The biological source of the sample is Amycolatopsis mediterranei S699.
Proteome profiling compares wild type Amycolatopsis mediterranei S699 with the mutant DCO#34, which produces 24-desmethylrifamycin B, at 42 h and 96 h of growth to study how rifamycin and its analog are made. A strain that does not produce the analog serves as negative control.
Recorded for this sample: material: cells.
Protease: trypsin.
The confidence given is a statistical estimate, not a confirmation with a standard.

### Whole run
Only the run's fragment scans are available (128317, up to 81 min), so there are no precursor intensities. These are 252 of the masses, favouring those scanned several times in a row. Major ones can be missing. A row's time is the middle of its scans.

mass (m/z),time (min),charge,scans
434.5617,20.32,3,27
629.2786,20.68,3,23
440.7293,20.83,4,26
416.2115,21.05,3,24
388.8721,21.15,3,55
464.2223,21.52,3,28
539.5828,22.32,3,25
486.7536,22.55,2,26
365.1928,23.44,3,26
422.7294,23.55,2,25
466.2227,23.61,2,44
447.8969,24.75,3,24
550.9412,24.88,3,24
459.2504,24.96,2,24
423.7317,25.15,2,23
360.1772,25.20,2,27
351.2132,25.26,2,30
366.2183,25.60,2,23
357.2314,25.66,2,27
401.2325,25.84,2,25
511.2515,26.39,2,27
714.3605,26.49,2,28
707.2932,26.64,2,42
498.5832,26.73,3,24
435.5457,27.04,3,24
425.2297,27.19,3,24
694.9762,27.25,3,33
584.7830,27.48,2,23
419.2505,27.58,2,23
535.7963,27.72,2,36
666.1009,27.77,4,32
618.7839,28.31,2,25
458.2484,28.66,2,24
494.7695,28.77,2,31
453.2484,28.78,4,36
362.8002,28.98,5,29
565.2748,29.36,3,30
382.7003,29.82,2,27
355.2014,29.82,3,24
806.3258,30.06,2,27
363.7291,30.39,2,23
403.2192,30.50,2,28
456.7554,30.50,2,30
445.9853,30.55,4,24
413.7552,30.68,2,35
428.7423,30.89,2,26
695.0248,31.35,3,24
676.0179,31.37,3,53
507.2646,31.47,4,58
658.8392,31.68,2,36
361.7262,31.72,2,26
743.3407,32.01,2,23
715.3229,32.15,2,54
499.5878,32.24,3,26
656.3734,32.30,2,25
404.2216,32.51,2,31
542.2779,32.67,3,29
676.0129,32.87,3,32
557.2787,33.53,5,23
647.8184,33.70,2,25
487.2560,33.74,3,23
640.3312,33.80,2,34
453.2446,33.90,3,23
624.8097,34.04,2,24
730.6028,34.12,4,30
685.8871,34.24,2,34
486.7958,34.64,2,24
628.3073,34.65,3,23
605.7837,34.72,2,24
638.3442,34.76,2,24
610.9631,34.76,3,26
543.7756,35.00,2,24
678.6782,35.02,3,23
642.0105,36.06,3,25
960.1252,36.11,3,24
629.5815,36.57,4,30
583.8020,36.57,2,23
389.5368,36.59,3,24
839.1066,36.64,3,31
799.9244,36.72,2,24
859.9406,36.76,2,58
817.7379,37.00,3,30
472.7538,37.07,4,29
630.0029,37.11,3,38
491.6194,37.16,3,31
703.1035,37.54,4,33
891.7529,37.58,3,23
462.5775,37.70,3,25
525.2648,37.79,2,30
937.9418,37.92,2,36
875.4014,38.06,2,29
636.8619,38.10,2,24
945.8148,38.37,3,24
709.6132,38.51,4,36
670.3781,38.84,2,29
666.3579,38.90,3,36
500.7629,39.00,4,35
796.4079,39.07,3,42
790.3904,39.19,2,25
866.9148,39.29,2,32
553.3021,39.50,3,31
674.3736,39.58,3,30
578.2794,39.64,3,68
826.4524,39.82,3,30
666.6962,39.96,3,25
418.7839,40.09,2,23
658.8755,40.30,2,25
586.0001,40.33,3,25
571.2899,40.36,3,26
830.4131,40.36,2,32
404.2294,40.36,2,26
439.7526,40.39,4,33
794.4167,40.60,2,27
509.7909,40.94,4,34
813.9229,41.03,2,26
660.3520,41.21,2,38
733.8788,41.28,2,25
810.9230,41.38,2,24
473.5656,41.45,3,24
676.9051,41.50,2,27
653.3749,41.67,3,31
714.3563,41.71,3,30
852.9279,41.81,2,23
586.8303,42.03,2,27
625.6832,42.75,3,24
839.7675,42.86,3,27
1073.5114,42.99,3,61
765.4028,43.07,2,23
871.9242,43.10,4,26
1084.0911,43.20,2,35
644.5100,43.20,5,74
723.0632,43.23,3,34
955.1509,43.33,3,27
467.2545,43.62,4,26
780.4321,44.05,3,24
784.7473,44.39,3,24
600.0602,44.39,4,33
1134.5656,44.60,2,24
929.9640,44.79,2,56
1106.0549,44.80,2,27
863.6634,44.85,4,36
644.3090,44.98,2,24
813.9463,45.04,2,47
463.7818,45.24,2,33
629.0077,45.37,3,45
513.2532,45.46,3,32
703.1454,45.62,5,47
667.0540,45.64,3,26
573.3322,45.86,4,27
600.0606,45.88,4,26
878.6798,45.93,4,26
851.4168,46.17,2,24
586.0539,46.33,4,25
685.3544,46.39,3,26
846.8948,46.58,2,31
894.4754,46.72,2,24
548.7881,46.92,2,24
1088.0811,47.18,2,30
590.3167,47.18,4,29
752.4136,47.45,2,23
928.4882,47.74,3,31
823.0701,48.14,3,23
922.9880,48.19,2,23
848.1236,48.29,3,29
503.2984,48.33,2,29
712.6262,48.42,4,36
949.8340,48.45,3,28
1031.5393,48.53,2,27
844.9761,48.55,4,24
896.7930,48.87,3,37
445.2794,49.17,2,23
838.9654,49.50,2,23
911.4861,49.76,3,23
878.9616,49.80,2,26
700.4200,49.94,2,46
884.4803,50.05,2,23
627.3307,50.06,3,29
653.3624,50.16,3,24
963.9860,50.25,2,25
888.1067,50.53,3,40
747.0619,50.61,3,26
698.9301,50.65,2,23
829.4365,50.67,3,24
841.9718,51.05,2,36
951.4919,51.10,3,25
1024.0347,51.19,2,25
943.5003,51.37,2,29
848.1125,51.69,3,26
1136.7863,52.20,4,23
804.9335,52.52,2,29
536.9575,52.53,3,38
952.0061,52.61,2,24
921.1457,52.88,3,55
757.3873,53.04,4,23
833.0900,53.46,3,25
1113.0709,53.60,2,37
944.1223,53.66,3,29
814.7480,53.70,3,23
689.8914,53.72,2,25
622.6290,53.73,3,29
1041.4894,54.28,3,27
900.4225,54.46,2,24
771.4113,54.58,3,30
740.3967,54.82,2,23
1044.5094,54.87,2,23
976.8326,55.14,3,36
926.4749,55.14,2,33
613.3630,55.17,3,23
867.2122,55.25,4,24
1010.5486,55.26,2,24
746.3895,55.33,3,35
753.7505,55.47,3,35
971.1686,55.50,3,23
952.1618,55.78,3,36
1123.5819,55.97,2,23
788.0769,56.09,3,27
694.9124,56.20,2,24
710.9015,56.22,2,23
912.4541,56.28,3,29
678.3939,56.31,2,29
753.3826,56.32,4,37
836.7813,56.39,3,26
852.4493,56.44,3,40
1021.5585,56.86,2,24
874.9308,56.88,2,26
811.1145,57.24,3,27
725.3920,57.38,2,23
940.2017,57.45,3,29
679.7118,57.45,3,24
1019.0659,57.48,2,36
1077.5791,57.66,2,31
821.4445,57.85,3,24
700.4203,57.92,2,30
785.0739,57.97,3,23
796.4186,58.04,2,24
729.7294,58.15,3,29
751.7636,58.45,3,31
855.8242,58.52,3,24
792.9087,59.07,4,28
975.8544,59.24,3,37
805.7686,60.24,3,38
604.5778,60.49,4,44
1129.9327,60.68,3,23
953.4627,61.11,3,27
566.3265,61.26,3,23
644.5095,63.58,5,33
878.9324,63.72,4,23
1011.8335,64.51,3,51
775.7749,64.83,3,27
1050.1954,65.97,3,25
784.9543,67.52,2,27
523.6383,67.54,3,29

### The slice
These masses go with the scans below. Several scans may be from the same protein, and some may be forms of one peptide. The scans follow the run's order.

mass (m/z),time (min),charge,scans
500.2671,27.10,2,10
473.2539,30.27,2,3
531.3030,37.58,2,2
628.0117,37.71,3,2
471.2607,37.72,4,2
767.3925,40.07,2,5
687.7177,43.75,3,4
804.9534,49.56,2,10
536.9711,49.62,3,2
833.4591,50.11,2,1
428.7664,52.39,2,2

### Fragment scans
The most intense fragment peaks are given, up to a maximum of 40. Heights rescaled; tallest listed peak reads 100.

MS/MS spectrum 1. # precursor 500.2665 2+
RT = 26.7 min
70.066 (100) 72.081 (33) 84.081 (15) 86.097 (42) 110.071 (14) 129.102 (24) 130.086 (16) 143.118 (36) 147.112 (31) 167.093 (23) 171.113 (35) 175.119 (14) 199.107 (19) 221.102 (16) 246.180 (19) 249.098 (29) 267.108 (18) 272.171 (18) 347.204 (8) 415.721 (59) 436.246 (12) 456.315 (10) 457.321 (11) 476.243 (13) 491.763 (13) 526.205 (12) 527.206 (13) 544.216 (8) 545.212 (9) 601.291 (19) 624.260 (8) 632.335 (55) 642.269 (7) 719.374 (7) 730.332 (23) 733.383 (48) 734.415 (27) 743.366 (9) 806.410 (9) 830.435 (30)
Peaks accounted for: 147.112 y1 +K | 246.180 y2 +V | 456.315 y4 +PI | 267.108 b2 +EH | 544.216 b4 +YN | 129.102 y1-H2O | 130.086 y1-NH3 | 249.098 b2-H2O | 526.205 b4-H2O | 70.066 immonium P | 72.081 immonium V | 84.081 immonium K-NH3 | 86.097 immonium L/I | 110.071 immonium H
Ranking:
#1 EHYNPIVK (98%)
Looks chimeric with: AVPTGVEATR (2+, m/z 500.77): 171.113 b2 | 175.119 y1 | 347.204 y3 | 476.243 y4 | 632.335 y6 | 733.383 y7 | 830.435 y8

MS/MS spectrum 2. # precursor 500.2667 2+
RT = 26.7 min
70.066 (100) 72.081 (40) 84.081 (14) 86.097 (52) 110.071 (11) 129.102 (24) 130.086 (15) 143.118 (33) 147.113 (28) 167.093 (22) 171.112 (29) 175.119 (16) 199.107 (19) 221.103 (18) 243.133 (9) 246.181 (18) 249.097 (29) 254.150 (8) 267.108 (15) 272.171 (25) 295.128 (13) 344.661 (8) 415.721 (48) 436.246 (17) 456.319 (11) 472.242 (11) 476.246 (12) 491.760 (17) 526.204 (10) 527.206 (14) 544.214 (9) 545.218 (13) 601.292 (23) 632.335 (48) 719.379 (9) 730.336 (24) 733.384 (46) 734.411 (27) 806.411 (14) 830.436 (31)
Same precursor as scan 1 and at about the same time. The peaks in common include scan 1's b2, b4, y1, y2 and y4.
Peaks accounted for: 147.113 y1 +K | 246.181 y2 +V | 456.319 y4 +PI | 267.108 b2 +EH | 544.214 b4 +YN | 129.102 y1-H2O | 130.086 y1-NH3 | 249.097 b2-H2O | 526.204 b4-H2O | 70.066 immonium P | 72.081 immonium V | 84.081 immonium K-NH3 | 86.097 immonium L/I | 110.071 immonium H
Ranking:
#1 EHYNPIVK (99%)
Looks chimeric with: AVPTGVEATR (2+, m/z 500.77): 171.112 b2 | 175.119 y1 | 476.246 y4 | 632.335 y6 | 733.384 y7 | 830.436 y8

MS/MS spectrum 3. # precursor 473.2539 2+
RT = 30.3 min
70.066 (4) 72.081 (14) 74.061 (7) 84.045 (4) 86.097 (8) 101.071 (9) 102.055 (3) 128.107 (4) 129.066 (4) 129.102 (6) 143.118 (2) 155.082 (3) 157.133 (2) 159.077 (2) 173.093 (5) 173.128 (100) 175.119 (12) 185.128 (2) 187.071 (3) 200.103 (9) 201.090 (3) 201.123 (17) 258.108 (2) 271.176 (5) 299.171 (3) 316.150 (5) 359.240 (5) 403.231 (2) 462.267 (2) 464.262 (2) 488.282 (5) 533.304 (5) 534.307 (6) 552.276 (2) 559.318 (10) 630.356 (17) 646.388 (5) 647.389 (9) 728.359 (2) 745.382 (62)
Peaks accounted for: 175.119 y1 +R | 359.240 y3 +AL | 488.282 y4 +E | 559.318 y5 +A | 630.356 y6 +A | 745.382 y7 +D | 201.123 b2 +TV | 316.150 b3 +D | 271.176 y2-NH3 | 728.359 y7-NH3 | 74.061 a1 | 173.128 a2 | 157.133 internal AL-CO | 159.077 internal DA-CO | 185.128 internal AL | 187.071 internal DA | 258.108 internal DAA | 72.081 immonium V | 84.045 immonium E-H2O | 86.097 immonium L/I | 102.055 immonium E
Ranking:
#1 TVDAAEALR (99%)
Looks chimeric with: GAAVIAVTSR (2+, m/z 472.78): 129.066 b2 | 200.103 b3 | 299.171 b4 | 462.267 y4 | 533.304 y5 | 646.388 y6

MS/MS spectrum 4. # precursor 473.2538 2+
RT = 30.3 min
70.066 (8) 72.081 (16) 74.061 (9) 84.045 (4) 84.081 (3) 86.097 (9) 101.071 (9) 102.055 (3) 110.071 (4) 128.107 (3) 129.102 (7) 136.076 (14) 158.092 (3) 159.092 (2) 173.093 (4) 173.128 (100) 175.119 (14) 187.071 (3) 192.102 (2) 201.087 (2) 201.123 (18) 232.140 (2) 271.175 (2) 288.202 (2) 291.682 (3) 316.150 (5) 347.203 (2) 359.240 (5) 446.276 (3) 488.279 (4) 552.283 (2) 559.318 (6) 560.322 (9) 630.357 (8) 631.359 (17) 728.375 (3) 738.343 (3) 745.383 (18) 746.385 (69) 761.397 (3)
Same precursor as scan 3 and at about the same time. Shared peaks include scan 3's b2, b3, y1, y3, y4, y5, y6 and y7.
Peaks accounted for: 175.119 y1 +R | 288.202 y2 +L | 359.240 y3 +A | 488.279 y4 +E | 559.318 y5 +A | 630.357 y6 +A | 745.383 y7 +D | 201.123 b2 +TV | 316.150 b3 +D | 158.092 y1-NH3 | 271.175 y2-NH3 | 74.061 a1 | 173.128 a2 | 173.093 internal AE-CO | 187.071 internal DA | 201.087 internal AE | 72.081 immonium V | 84.045 immonium E-H2O | 86.097 immonium L/I | 102.055 immonium E
Ranking:
#1 TVDAAEALR (99%)

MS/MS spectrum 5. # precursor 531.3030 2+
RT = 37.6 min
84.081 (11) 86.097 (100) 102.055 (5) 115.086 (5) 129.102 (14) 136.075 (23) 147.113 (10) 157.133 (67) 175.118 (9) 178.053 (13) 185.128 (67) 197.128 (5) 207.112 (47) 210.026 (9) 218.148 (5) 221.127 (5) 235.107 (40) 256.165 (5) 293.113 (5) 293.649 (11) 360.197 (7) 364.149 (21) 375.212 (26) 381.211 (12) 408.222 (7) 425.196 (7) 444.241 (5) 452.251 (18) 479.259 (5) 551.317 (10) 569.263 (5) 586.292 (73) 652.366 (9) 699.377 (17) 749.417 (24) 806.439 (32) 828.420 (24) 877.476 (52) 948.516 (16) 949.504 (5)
Peaks accounted for: 147.113 y1 +K | 218.148 y2 +A | 381.211 y3 +Y | 452.251 y4 +A | 551.317 y5 +V | 652.366 y6 +T | 749.417 y7 +P | 375.212 y7(2+) | 806.439 y8 +G | 877.476 y9 +A | 948.516 y10 +A | 185.128 b2 +LA | 256.165 b3 +A | 129.102 y1-H2O | 157.133 a2 | 84.081 immonium K-NH3 | 86.097 immonium L/I | 136.075 immonium Y
Ranking:
#1 LAAGPTVAYAK (99%)
Looks chimeric with: AYELPEANR (2+, m/z 531.76): 175.118 y1 | 235.107 b2 | 360.197 y3 | 364.149 b3 | 586.292 y5 | 699.377 y6 | 828.420 y7

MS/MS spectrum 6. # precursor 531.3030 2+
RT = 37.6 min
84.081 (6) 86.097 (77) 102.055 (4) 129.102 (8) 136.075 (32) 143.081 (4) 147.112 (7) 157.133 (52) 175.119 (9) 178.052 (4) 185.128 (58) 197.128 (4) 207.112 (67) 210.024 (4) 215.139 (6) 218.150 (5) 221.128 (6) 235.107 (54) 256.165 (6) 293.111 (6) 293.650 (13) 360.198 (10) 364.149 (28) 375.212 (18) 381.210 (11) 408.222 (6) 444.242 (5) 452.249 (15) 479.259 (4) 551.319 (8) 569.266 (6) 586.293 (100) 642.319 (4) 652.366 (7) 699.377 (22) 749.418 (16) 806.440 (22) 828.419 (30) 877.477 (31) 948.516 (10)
The same precursor as scan 5 and at about the same time. The peaks in common include that scan's y4, y5, y6, y7, y7(2+), y8, y9 and y10.
Peaks accounted for: 147.112 y1 +K | 218.150 y2 +A | 381.210 y3 +Y | 452.249 y4 +A | 551.319 y5 +V | 652.366 y6 +T | 749.418 y7 +P | 375.212 y7(2+) | 806.440 y8 +G | 877.477 y9 +A | 948.516 y10 +A | 185.128 b2 +LA | 256.165 b3 +A | 129.102 y1-H2O | 157.133 a2 | 143.081 internal AA | 84.081 immonium K-NH3 | 86.097 immonium L/I | 136.075 immonium Y
Ranking:
#1 LAAGPTVAYAK (99%)
Looks chimeric with: AYELPEANR (2+, m/z 531.76): 175.119 y1 | 235.107 b2 | 360.198 y3 | 364.149 b3 | 586.293 y5 | 699.377 y6 | 828.419 y7

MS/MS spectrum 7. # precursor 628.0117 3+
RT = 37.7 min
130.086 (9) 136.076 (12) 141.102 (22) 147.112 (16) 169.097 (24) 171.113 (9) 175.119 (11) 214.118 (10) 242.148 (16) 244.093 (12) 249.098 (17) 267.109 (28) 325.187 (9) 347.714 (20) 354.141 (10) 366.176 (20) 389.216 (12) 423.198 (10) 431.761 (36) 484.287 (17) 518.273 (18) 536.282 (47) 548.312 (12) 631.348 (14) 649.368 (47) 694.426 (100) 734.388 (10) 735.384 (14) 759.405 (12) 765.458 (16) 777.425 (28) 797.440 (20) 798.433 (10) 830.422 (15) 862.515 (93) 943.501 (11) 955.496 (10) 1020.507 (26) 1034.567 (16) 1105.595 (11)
Peaks accounted for: 147.112 y1 +K | 484.287 y4 +HTV | 694.426 y6 +PL | 347.714 y6(2+) | 765.458 y7 +A | 862.515 y8 +P | 431.761 y8(2+) | 1034.567 y10 +GD | 1105.595 y11 +A | 267.109 b2 +EH | 366.176 b3 +V | 423.198 b4 +G | 536.282 b5 +L | 649.368 b6 +L | 325.187 b6(2+) | 777.425 b7 +Q | 389.216 b7(2+) | 1020.507 b10 +AGD | 130.086 y1-NH3 | 249.098 b2-H2O | 518.273 b5-H2O | 631.348 b6-H2O | 759.405 b7-H2O | 141.102 internal PA-CO | 169.097 internal PA | 171.113 internal GL | 242.148 internal LQ | 244.093 internal AGD
Ranking:
#1 EHVGLLQAGDPAPLHTVK (99%)

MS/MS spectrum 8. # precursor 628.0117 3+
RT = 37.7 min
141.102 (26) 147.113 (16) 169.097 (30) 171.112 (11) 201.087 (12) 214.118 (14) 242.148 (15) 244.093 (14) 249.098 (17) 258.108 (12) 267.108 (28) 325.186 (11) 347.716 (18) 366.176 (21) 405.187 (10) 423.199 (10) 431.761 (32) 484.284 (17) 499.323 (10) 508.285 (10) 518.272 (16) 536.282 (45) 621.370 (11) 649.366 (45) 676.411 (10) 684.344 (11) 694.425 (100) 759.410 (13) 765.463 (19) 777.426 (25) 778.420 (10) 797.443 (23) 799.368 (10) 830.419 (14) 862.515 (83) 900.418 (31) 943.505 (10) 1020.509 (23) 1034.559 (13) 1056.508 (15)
Same precursor as scan 7 and at about the same time. Shared peaks include that scan's y1, y4, y6, y6(2+), y7, y8, y8(2+) and y10.
Peaks accounted for: 147.113 y1 +K | 484.284 y4 +HTV | 694.425 y6 +PL | 347.716 y6(2+) | 765.463 y7 +A | 862.515 y8 +P | 431.761 y8(2+) | 1034.559 y10 +GD | 267.108 b2 +EH | 366.176 b3 +V | 423.199 b4 +G | 536.282 b5 +L | 649.366 b6 +L | 325.186 b6(2+) | 777.426 b7 +Q | 1020.509 b10 +AGD | 676.411 y6-H2O | 249.098 b2-H2O | 405.187 b4-H2O | 518.272 b5-H2O | 759.410 b7-H2O | 508.285 a5 | 621.370 a6 | 141.102 internal PA-CO | 169.097 internal PA | 171.112 internal GL | 242.148 internal LQ | 244.093 internal AGD
Ranking:
#1 EHVGLLQAGDPAPLHTVK (99%)
Looks chimeric with: GGVVLTDDPALAK (2+, m/z 628.35): 214.118 b3 | 499.323 y5 | 830.419 y8 | 943.505 y9

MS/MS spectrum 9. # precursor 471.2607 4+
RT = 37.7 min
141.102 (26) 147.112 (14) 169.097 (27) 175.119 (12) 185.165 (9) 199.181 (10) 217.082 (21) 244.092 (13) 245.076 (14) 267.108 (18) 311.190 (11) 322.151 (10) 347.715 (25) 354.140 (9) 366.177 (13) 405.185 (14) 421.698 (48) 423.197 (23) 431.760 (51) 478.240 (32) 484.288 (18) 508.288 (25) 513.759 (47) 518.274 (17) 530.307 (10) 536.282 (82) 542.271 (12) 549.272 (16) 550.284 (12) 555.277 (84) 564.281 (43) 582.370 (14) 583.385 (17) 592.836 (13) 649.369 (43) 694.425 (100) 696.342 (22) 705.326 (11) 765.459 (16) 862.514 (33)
The same neutral mass as scan 7, at another charge and at about the same time. The peaks in common include scan 7's b6, y1, y4, y6, y6(2+), y7, y8 and y8(2+).
Peaks accounted for: 147.112 y1 +K | 484.288 y4 +HTV | 694.425 y6 +PL | 347.715 y6(2+) | 765.459 y7 +A | 862.514 y8 +P | 431.760 y8(2+) | 267.108 b2 +EH | 366.177 b3 +V | 423.197 b4 +G | 536.282 b5 +L | 649.369 b6 +L | 405.185 b4-H2O | 518.274 b5-H2O | 550.284 b11-H2O(2+) | 508.288 a5 | 141.102 internal PA-CO | 169.097 internal PA | 244.092 internal AGD
Ranking:
#1 EHVGLLQAGDPAPLHTVK (99%)

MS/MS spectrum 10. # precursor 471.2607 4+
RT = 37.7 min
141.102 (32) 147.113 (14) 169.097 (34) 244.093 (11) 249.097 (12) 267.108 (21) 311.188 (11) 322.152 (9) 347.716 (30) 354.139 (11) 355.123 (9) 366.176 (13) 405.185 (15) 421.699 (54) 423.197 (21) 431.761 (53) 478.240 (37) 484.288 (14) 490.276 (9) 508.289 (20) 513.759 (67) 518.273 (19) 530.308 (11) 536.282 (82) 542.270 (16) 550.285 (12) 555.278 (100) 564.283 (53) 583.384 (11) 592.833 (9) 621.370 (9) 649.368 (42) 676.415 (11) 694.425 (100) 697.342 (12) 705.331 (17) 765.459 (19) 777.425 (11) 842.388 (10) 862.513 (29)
Same precursor as scan 9 and at about the same time. The peaks in common include scan 9's b6, y1, y4, y6, y6(2+), y7, y8 and y8(2+).
Peaks accounted for: 147.113 y1 +K | 484.288 y4 +HTV | 694.425 y6 +PL | 347.716 y6(2+) | 765.459 y7 +A | 862.513 y8 +P | 431.761 y8(2+) | 267.108 b2 +EH | 366.176 b3 +V | 423.197 b4 +G | 536.282 b5 +L | 649.368 b6 +L | 777.425 b7 +Q | 676.415 y6-H2O | 249.097 b2-H2O | 405.185 b4-H2O | 518.273 b5-H2O | 550.285 b11-H2O(2+) | 508.289 a5 | 621.370 a6 | 141.102 internal PA-CO | 169.097 internal PA | 244.093 internal AGD
Ranking:
#1 EHVGLLQAGDPAPLHTVK (99%)

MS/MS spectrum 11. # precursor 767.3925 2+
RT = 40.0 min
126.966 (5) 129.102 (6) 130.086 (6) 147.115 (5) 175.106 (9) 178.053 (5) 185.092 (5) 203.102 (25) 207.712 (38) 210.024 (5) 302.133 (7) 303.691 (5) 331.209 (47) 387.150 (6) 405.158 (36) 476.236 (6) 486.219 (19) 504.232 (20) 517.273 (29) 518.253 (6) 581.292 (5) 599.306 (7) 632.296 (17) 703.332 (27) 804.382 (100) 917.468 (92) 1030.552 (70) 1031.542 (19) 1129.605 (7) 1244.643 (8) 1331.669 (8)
Peaks accounted for: 331.209 y3 +GVR | 517.273 y5 +AD | 632.296 y6 +D | 703.332 y7 +A | 804.382 y8 +T | 917.468 y9 +L | 1030.552 y10 +L | 1129.605 y11 +V | 1244.643 y12 +D | 1331.669 y13 +S | 203.102 b2 +TT | 405.158 b4 +SD | 504.232 b5 +V | 185.092 b2-H2O | 387.150 b4-H2O | 486.219 b5-H2O | 599.306 b6-H2O | 175.106 a2 | 476.236 a5 | 302.133 internal SDV
Ranking:
#1 TTSDVLLTADADGVR (99%)

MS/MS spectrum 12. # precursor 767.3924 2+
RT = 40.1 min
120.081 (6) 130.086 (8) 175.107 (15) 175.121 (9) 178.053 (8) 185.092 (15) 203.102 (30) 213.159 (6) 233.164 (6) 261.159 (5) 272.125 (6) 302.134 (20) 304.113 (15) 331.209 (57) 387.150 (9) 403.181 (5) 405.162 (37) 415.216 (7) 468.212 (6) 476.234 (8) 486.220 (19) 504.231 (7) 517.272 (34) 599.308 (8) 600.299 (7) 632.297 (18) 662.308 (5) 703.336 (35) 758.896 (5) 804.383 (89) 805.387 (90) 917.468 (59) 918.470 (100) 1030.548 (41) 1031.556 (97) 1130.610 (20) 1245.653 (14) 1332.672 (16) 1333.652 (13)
The same precursor as scan 11 and at about the same time. The peaks in common include that scan's b5, y3, y5, y6, y7, y8, y9 and y10.
Peaks accounted for: 175.121 y1 +R | 331.209 y3 +GV | 517.272 y5 +AD | 632.297 y6 +D | 703.336 y7 +A | 804.383 y8 +T | 917.468 y9 +L | 1030.548 y10 +L | 203.102 b2 +TT | 405.162 b4 +SD | 504.231 b5 +V | 185.092 b2-H2O | 272.125 b3-H2O | 387.150 b4-H2O | 486.220 b5-H2O | 599.308 b6-H2O | 175.107 a2 | 476.234 a5 | 213.159 internal VL | 302.134 internal SDV | 304.113 internal TSD | 403.181 internal TSDV | 415.216 internal SDVL | 805.387 y8 M+1
Ranking:
#1 TTSDVLLTADADGVR (99%)

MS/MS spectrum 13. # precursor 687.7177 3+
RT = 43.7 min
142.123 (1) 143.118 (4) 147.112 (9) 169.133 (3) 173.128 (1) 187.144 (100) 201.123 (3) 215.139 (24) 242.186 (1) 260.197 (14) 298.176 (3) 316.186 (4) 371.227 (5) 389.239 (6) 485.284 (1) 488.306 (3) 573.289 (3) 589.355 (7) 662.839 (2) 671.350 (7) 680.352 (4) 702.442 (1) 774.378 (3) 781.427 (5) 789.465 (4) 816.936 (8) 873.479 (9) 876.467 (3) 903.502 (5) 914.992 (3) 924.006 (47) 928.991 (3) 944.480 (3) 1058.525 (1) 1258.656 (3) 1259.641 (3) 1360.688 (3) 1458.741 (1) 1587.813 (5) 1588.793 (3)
Peaks accounted for: 147.112 y1 +K | 260.197 y2 +L | 389.239 y3 +E | 488.306 y4 +V | 589.355 y5 +T | 702.442 y6 +L | 789.465 y7 +S | 903.502 y8 +N | 816.936 y14(2+) | 873.479 y15(2+) +L | 924.006 y16(2+) +T | 215.139 b2 +TL | 316.186 b3 +T | 680.352 b12(2+) | 242.186 y2-H2O | 371.227 y3-H2O | 914.992 y16-H2O(2+) | 298.176 b3-H2O | 671.350 b12-H2O(2+) | 187.144 a2 | 173.128 internal SL-CO | 201.123 internal SL | 485.284 internal TLNR
Ranking:
#1 TLTLNRPQAYNSLTVELK (99%)

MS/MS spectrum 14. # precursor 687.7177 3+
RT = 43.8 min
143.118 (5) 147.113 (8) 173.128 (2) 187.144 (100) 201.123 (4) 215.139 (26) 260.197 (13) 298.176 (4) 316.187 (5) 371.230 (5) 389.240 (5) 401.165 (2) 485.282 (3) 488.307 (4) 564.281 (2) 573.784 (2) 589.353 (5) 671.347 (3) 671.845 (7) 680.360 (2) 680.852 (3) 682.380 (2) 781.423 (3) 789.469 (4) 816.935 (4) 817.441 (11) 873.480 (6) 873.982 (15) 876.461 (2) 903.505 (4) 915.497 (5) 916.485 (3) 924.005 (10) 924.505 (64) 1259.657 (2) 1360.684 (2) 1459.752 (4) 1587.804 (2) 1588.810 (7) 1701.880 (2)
The same precursor as scan 13 and at about the same time. Shared peaks include that scan's y3, y4, y5, y7, y8, y14(2+), y15(2+) and y16(2+).
Peaks accounted for: 147.113 y1 +K | 260.197 y2 +L | 389.240 y3 +E | 488.307 y4 +V | 589.353 y5 +T | 789.469 y7 +SL | 903.505 y8 +N | 816.935 y14(2+) | 873.480 y15(2+) +L | 924.005 y16(2+) +T | 215.139 b2 +TL | 316.187 b3 +T | 680.360 b12(2+) | 371.230 y3-H2O | 915.497 y16-NH3(2+) | 298.176 b3-H2O | 671.347 b12-H2O(2+) | 671.845 b12-NH3(2+) | 187.144 a2 | 173.128 internal SL-CO | 201.123 internal SL | 485.282 internal TLNR
Ranking:
#1 TLTLNRPQAYNSLTVELK (99%)

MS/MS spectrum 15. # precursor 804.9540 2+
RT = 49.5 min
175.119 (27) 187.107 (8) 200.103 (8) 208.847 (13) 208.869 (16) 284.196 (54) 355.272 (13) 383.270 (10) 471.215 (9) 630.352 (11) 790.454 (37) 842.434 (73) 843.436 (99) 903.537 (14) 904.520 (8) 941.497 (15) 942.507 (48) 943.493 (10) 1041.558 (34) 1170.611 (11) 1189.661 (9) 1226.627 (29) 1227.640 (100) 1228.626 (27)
Peaks accounted for: 175.119 y1 +R | 630.352 y6 | 842.434 y8 +PD | 941.497 y9 +V | 1226.627 y12 +GEV | 284.196 b3 +LGL | 383.270 b4 +V | 355.272 a4
Ranking:
#1 LGLVGEVVPDAELAAR (90%)
Looks chimeric with: AAQAEPGVSGAGGTASAQLGNLAFLR (3+, m/z 805.42): 471.215 b5 | 790.454 y7 | 903.537 y8 | 1189.661 y11

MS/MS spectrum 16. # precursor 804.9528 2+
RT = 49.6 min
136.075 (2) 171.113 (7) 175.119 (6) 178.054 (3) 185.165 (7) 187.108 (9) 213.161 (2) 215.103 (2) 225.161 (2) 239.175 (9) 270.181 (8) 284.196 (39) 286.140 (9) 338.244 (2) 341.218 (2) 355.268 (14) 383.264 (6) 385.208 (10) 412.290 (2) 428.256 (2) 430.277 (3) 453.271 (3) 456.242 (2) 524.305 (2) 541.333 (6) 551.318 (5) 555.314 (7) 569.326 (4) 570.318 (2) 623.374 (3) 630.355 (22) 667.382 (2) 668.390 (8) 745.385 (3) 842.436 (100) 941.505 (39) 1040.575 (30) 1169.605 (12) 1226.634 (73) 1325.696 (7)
Same precursor as scan 15 and at about the same time. The peaks in common include that scan's b3, b4, y1, y6, y8, y9 and y12.
Peaks accounted for: 175.119 y1 +R | 430.277 y4 +LAA | 630.355 y6 +AE | 745.385 y7 +D | 842.436 y8 +P | 941.505 y9 +V | 1040.575 y10 +V | 1169.605 y11 +E | 1226.634 y12 +G | 1325.696 y13 +V | 171.113 b2 +LG | 284.196 b3 +L | 383.264 b4 +V | 569.326 b6 +GE | 668.390 b7 +V | 551.318 b6-H2O | 355.268 a4 | 541.333 a6 | 185.165 internal LV-CO | 213.161 internal LV | 270.181 internal GLV | 286.140 internal VGE | 385.208 internal VGEV
Ranking:
#1 LGLVGEVVPDAELAAR (99%)

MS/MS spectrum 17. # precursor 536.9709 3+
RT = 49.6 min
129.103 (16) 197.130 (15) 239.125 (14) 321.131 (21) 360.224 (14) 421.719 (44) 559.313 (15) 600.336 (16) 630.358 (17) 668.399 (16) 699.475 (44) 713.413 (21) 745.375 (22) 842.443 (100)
Same neutral mass as scan 16, in a different charge state and at about the same time. The peaks in common include that scan's b7, y6, y7 and y8.
Peaks accounted for: 559.313 y5 | 630.358 y6 +A | 745.375 y7 +D | 842.443 y8 +P | 421.719 y8(2+) | 668.399 b7 | 197.130 internal VP
Ranking:
#1 LGLVGEVVPDAELAAR (90%)
Looks chimeric with: KTLEAGLPVILLVNK (3+, m/z 536.68): 360.224 y3 | 600.336 b6 | 699.475 y6 | 713.413 b7

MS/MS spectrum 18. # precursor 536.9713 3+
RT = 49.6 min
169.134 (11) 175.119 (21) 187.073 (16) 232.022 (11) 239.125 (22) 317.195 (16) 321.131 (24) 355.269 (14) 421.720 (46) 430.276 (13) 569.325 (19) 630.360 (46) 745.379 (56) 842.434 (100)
Same neutral mass as scan 16, at another charge and at about the same time. The peaks in common include that scan's b6, y1, y4, y6, y7 and y8.
Peaks accounted for: 175.119 y1 +R | 317.195 y3 +AA | 430.276 y4 +L | 630.360 y6 +AE | 745.379 y7 +D | 842.434 y8 +P | 421.720 y8(2+) | 569.325 b6
Ranking:
#1 LGLVGEVVPDAELAAR (90%)

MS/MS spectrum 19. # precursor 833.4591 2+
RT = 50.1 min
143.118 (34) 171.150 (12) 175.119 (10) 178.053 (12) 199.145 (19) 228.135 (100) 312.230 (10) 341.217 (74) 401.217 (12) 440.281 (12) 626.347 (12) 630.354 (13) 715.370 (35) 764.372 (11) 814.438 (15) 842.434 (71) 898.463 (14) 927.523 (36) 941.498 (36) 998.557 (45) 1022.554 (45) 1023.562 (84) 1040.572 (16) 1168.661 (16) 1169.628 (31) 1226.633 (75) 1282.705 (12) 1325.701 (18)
Compared with scan 15, the neutral mass is about 57.01 Da heavier. Recurring here: scan 15's y1, y6, y8, y9 and y12. Shifted by that mass: that scan's b4 to 440.281.
Peaks accounted for: 175.119 y1 +R | 630.354 y6 | 842.434 y8 +PD | 941.498 y9 +V | 1040.572 y10 +V | 1169.628 y11 +E | 1226.633 y12 +G | 1325.701 y13 +V | 228.135 b2 +[Carbamidomethyl]-LG | 341.217 b3 +L | 440.281 b4 +V | 626.347 b6 +GE | 1022.554 y10-H2O | 143.118 a1 | 171.150 internal VV-CO | 199.145 internal VV
Ranking:
#1 [Carbamidomethyl]-LGLVGEVVPDAELAAR (70%)

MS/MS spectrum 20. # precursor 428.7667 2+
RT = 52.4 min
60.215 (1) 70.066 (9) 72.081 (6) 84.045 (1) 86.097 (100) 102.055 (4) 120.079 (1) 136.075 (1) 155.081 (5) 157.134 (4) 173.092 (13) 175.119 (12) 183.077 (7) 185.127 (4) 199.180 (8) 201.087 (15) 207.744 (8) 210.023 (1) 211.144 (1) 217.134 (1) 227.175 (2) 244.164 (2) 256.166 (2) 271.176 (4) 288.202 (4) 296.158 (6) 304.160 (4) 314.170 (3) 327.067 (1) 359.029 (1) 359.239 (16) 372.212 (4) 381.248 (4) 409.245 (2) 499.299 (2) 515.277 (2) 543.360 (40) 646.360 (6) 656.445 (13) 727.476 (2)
Peaks accounted for: 175.119 y1 +R | 288.202 y2 +L | 359.239 y3 +A | 543.360 y5 +LA | 656.445 y6 +L | 727.476 y7 +A | 201.087 b2 +EA | 314.170 b3 +L | 271.176 y2-NH3 | 183.077 b2-H2O | 296.158 b3-H2O | 409.245 b4-H2O | 102.055 a1 | 173.092 a2 | 157.134 internal AL-CO | 185.127 internal AL | 199.180 internal LL-CO | 227.175 internal LL | 256.166 internal LAA | 84.045 immonium E-H2O | 86.097 immonium L/I
Ranking:
#1 EALLAALR (99%)

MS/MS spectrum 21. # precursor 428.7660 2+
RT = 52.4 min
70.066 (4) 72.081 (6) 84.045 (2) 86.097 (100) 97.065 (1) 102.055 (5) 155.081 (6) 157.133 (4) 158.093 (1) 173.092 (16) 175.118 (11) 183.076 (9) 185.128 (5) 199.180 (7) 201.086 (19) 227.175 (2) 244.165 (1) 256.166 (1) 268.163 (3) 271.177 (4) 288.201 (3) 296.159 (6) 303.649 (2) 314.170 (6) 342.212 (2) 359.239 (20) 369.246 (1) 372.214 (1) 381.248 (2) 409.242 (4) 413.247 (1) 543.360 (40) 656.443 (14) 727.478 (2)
Same precursor as scan 20 and at about the same time. The peaks in common include that scan's b2, b3, y1, y2, y3, y5, y6 and y7.
Peaks accounted for: 175.118 y1 +R | 288.201 y2 +L | 359.239 y3 +A | 543.360 y5 +LA | 656.443 y6 +L | 727.478 y7 +A | 201.086 b2 +EA | 314.170 b3 +L | 158.093 y1-NH3 | 271.177 y2-NH3 | 342.212 y3-NH3 | 413.247 y4-NH3 | 183.076 b2-H2O | 296.159 b3-H2O | 409.242 b4-H2O | 102.055 a1 | 173.092 a2 | 157.133 internal AL-CO | 185.128 internal AL | 199.180 internal LL-CO | 227.175 internal LL | 256.166 internal LAA | 369.246 internal ALLA | 84.045 immonium E-H2O | 86.097 immonium L/I
Ranking:
#1 EALLAALR (99%)

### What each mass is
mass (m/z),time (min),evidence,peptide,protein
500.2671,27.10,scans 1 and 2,EHYNPIVK,Enoyl-CoA hydratase (A0A9R0U6J1)
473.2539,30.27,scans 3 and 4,TVDAAEALR,Enoyl-CoA hydratase (A0A9R0U6J1)
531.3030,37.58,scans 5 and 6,LAAGPTVAYAK,Enoyl-CoA hydratase (A0A9R0U6J1)
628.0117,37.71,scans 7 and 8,EHVGLLQAGDPAPLHTVK,Enoyl-CoA hydratase (A0A9R0U6J1)
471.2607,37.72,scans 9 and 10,EHVGLLQAGDPAPLHTVK,Enoyl-CoA hydratase (A0A9R0U6J1)
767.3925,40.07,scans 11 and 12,TTSDVLLTADADGVR,Enoyl-CoA hydratase (A0A9R0U6J1)
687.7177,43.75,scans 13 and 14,TLTLNRPQAYNSLTVELK,Enoyl-CoA hydratase (A0A9R0U6J1)
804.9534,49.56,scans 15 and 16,LGLVGEVVPDAELAAR,Enoyl-CoA hydratase (A0A9R0U6J1)
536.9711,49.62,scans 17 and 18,LGLVGEVVPDAELAAR,Enoyl-CoA hydratase (A0A9R0U6J1)
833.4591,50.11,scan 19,[Carbamidomethyl]-LGLVGEVVPDAELAAR (uncertain),"Enoyl-CoA hydratase (A0A9R0U6J1), if the peptide is right"
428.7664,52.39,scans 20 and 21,EALLAALR,Enoyl-CoA hydratase (A0A9R0U6J1)

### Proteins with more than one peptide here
- Scans 1, 2, 3, 4, 5, 6, 7, 8, 9, 10, 11, 12, 13, 14, 15, 16, 17, 18, 20 and 21: 8 peptides of Enoyl-CoA hydratase (RAM_05390, A0A9R0U6J1). These scans cover residues 2-42, 70-95, 171-195 and 203-213 of its 264 residues. Scan 19 may belong here too.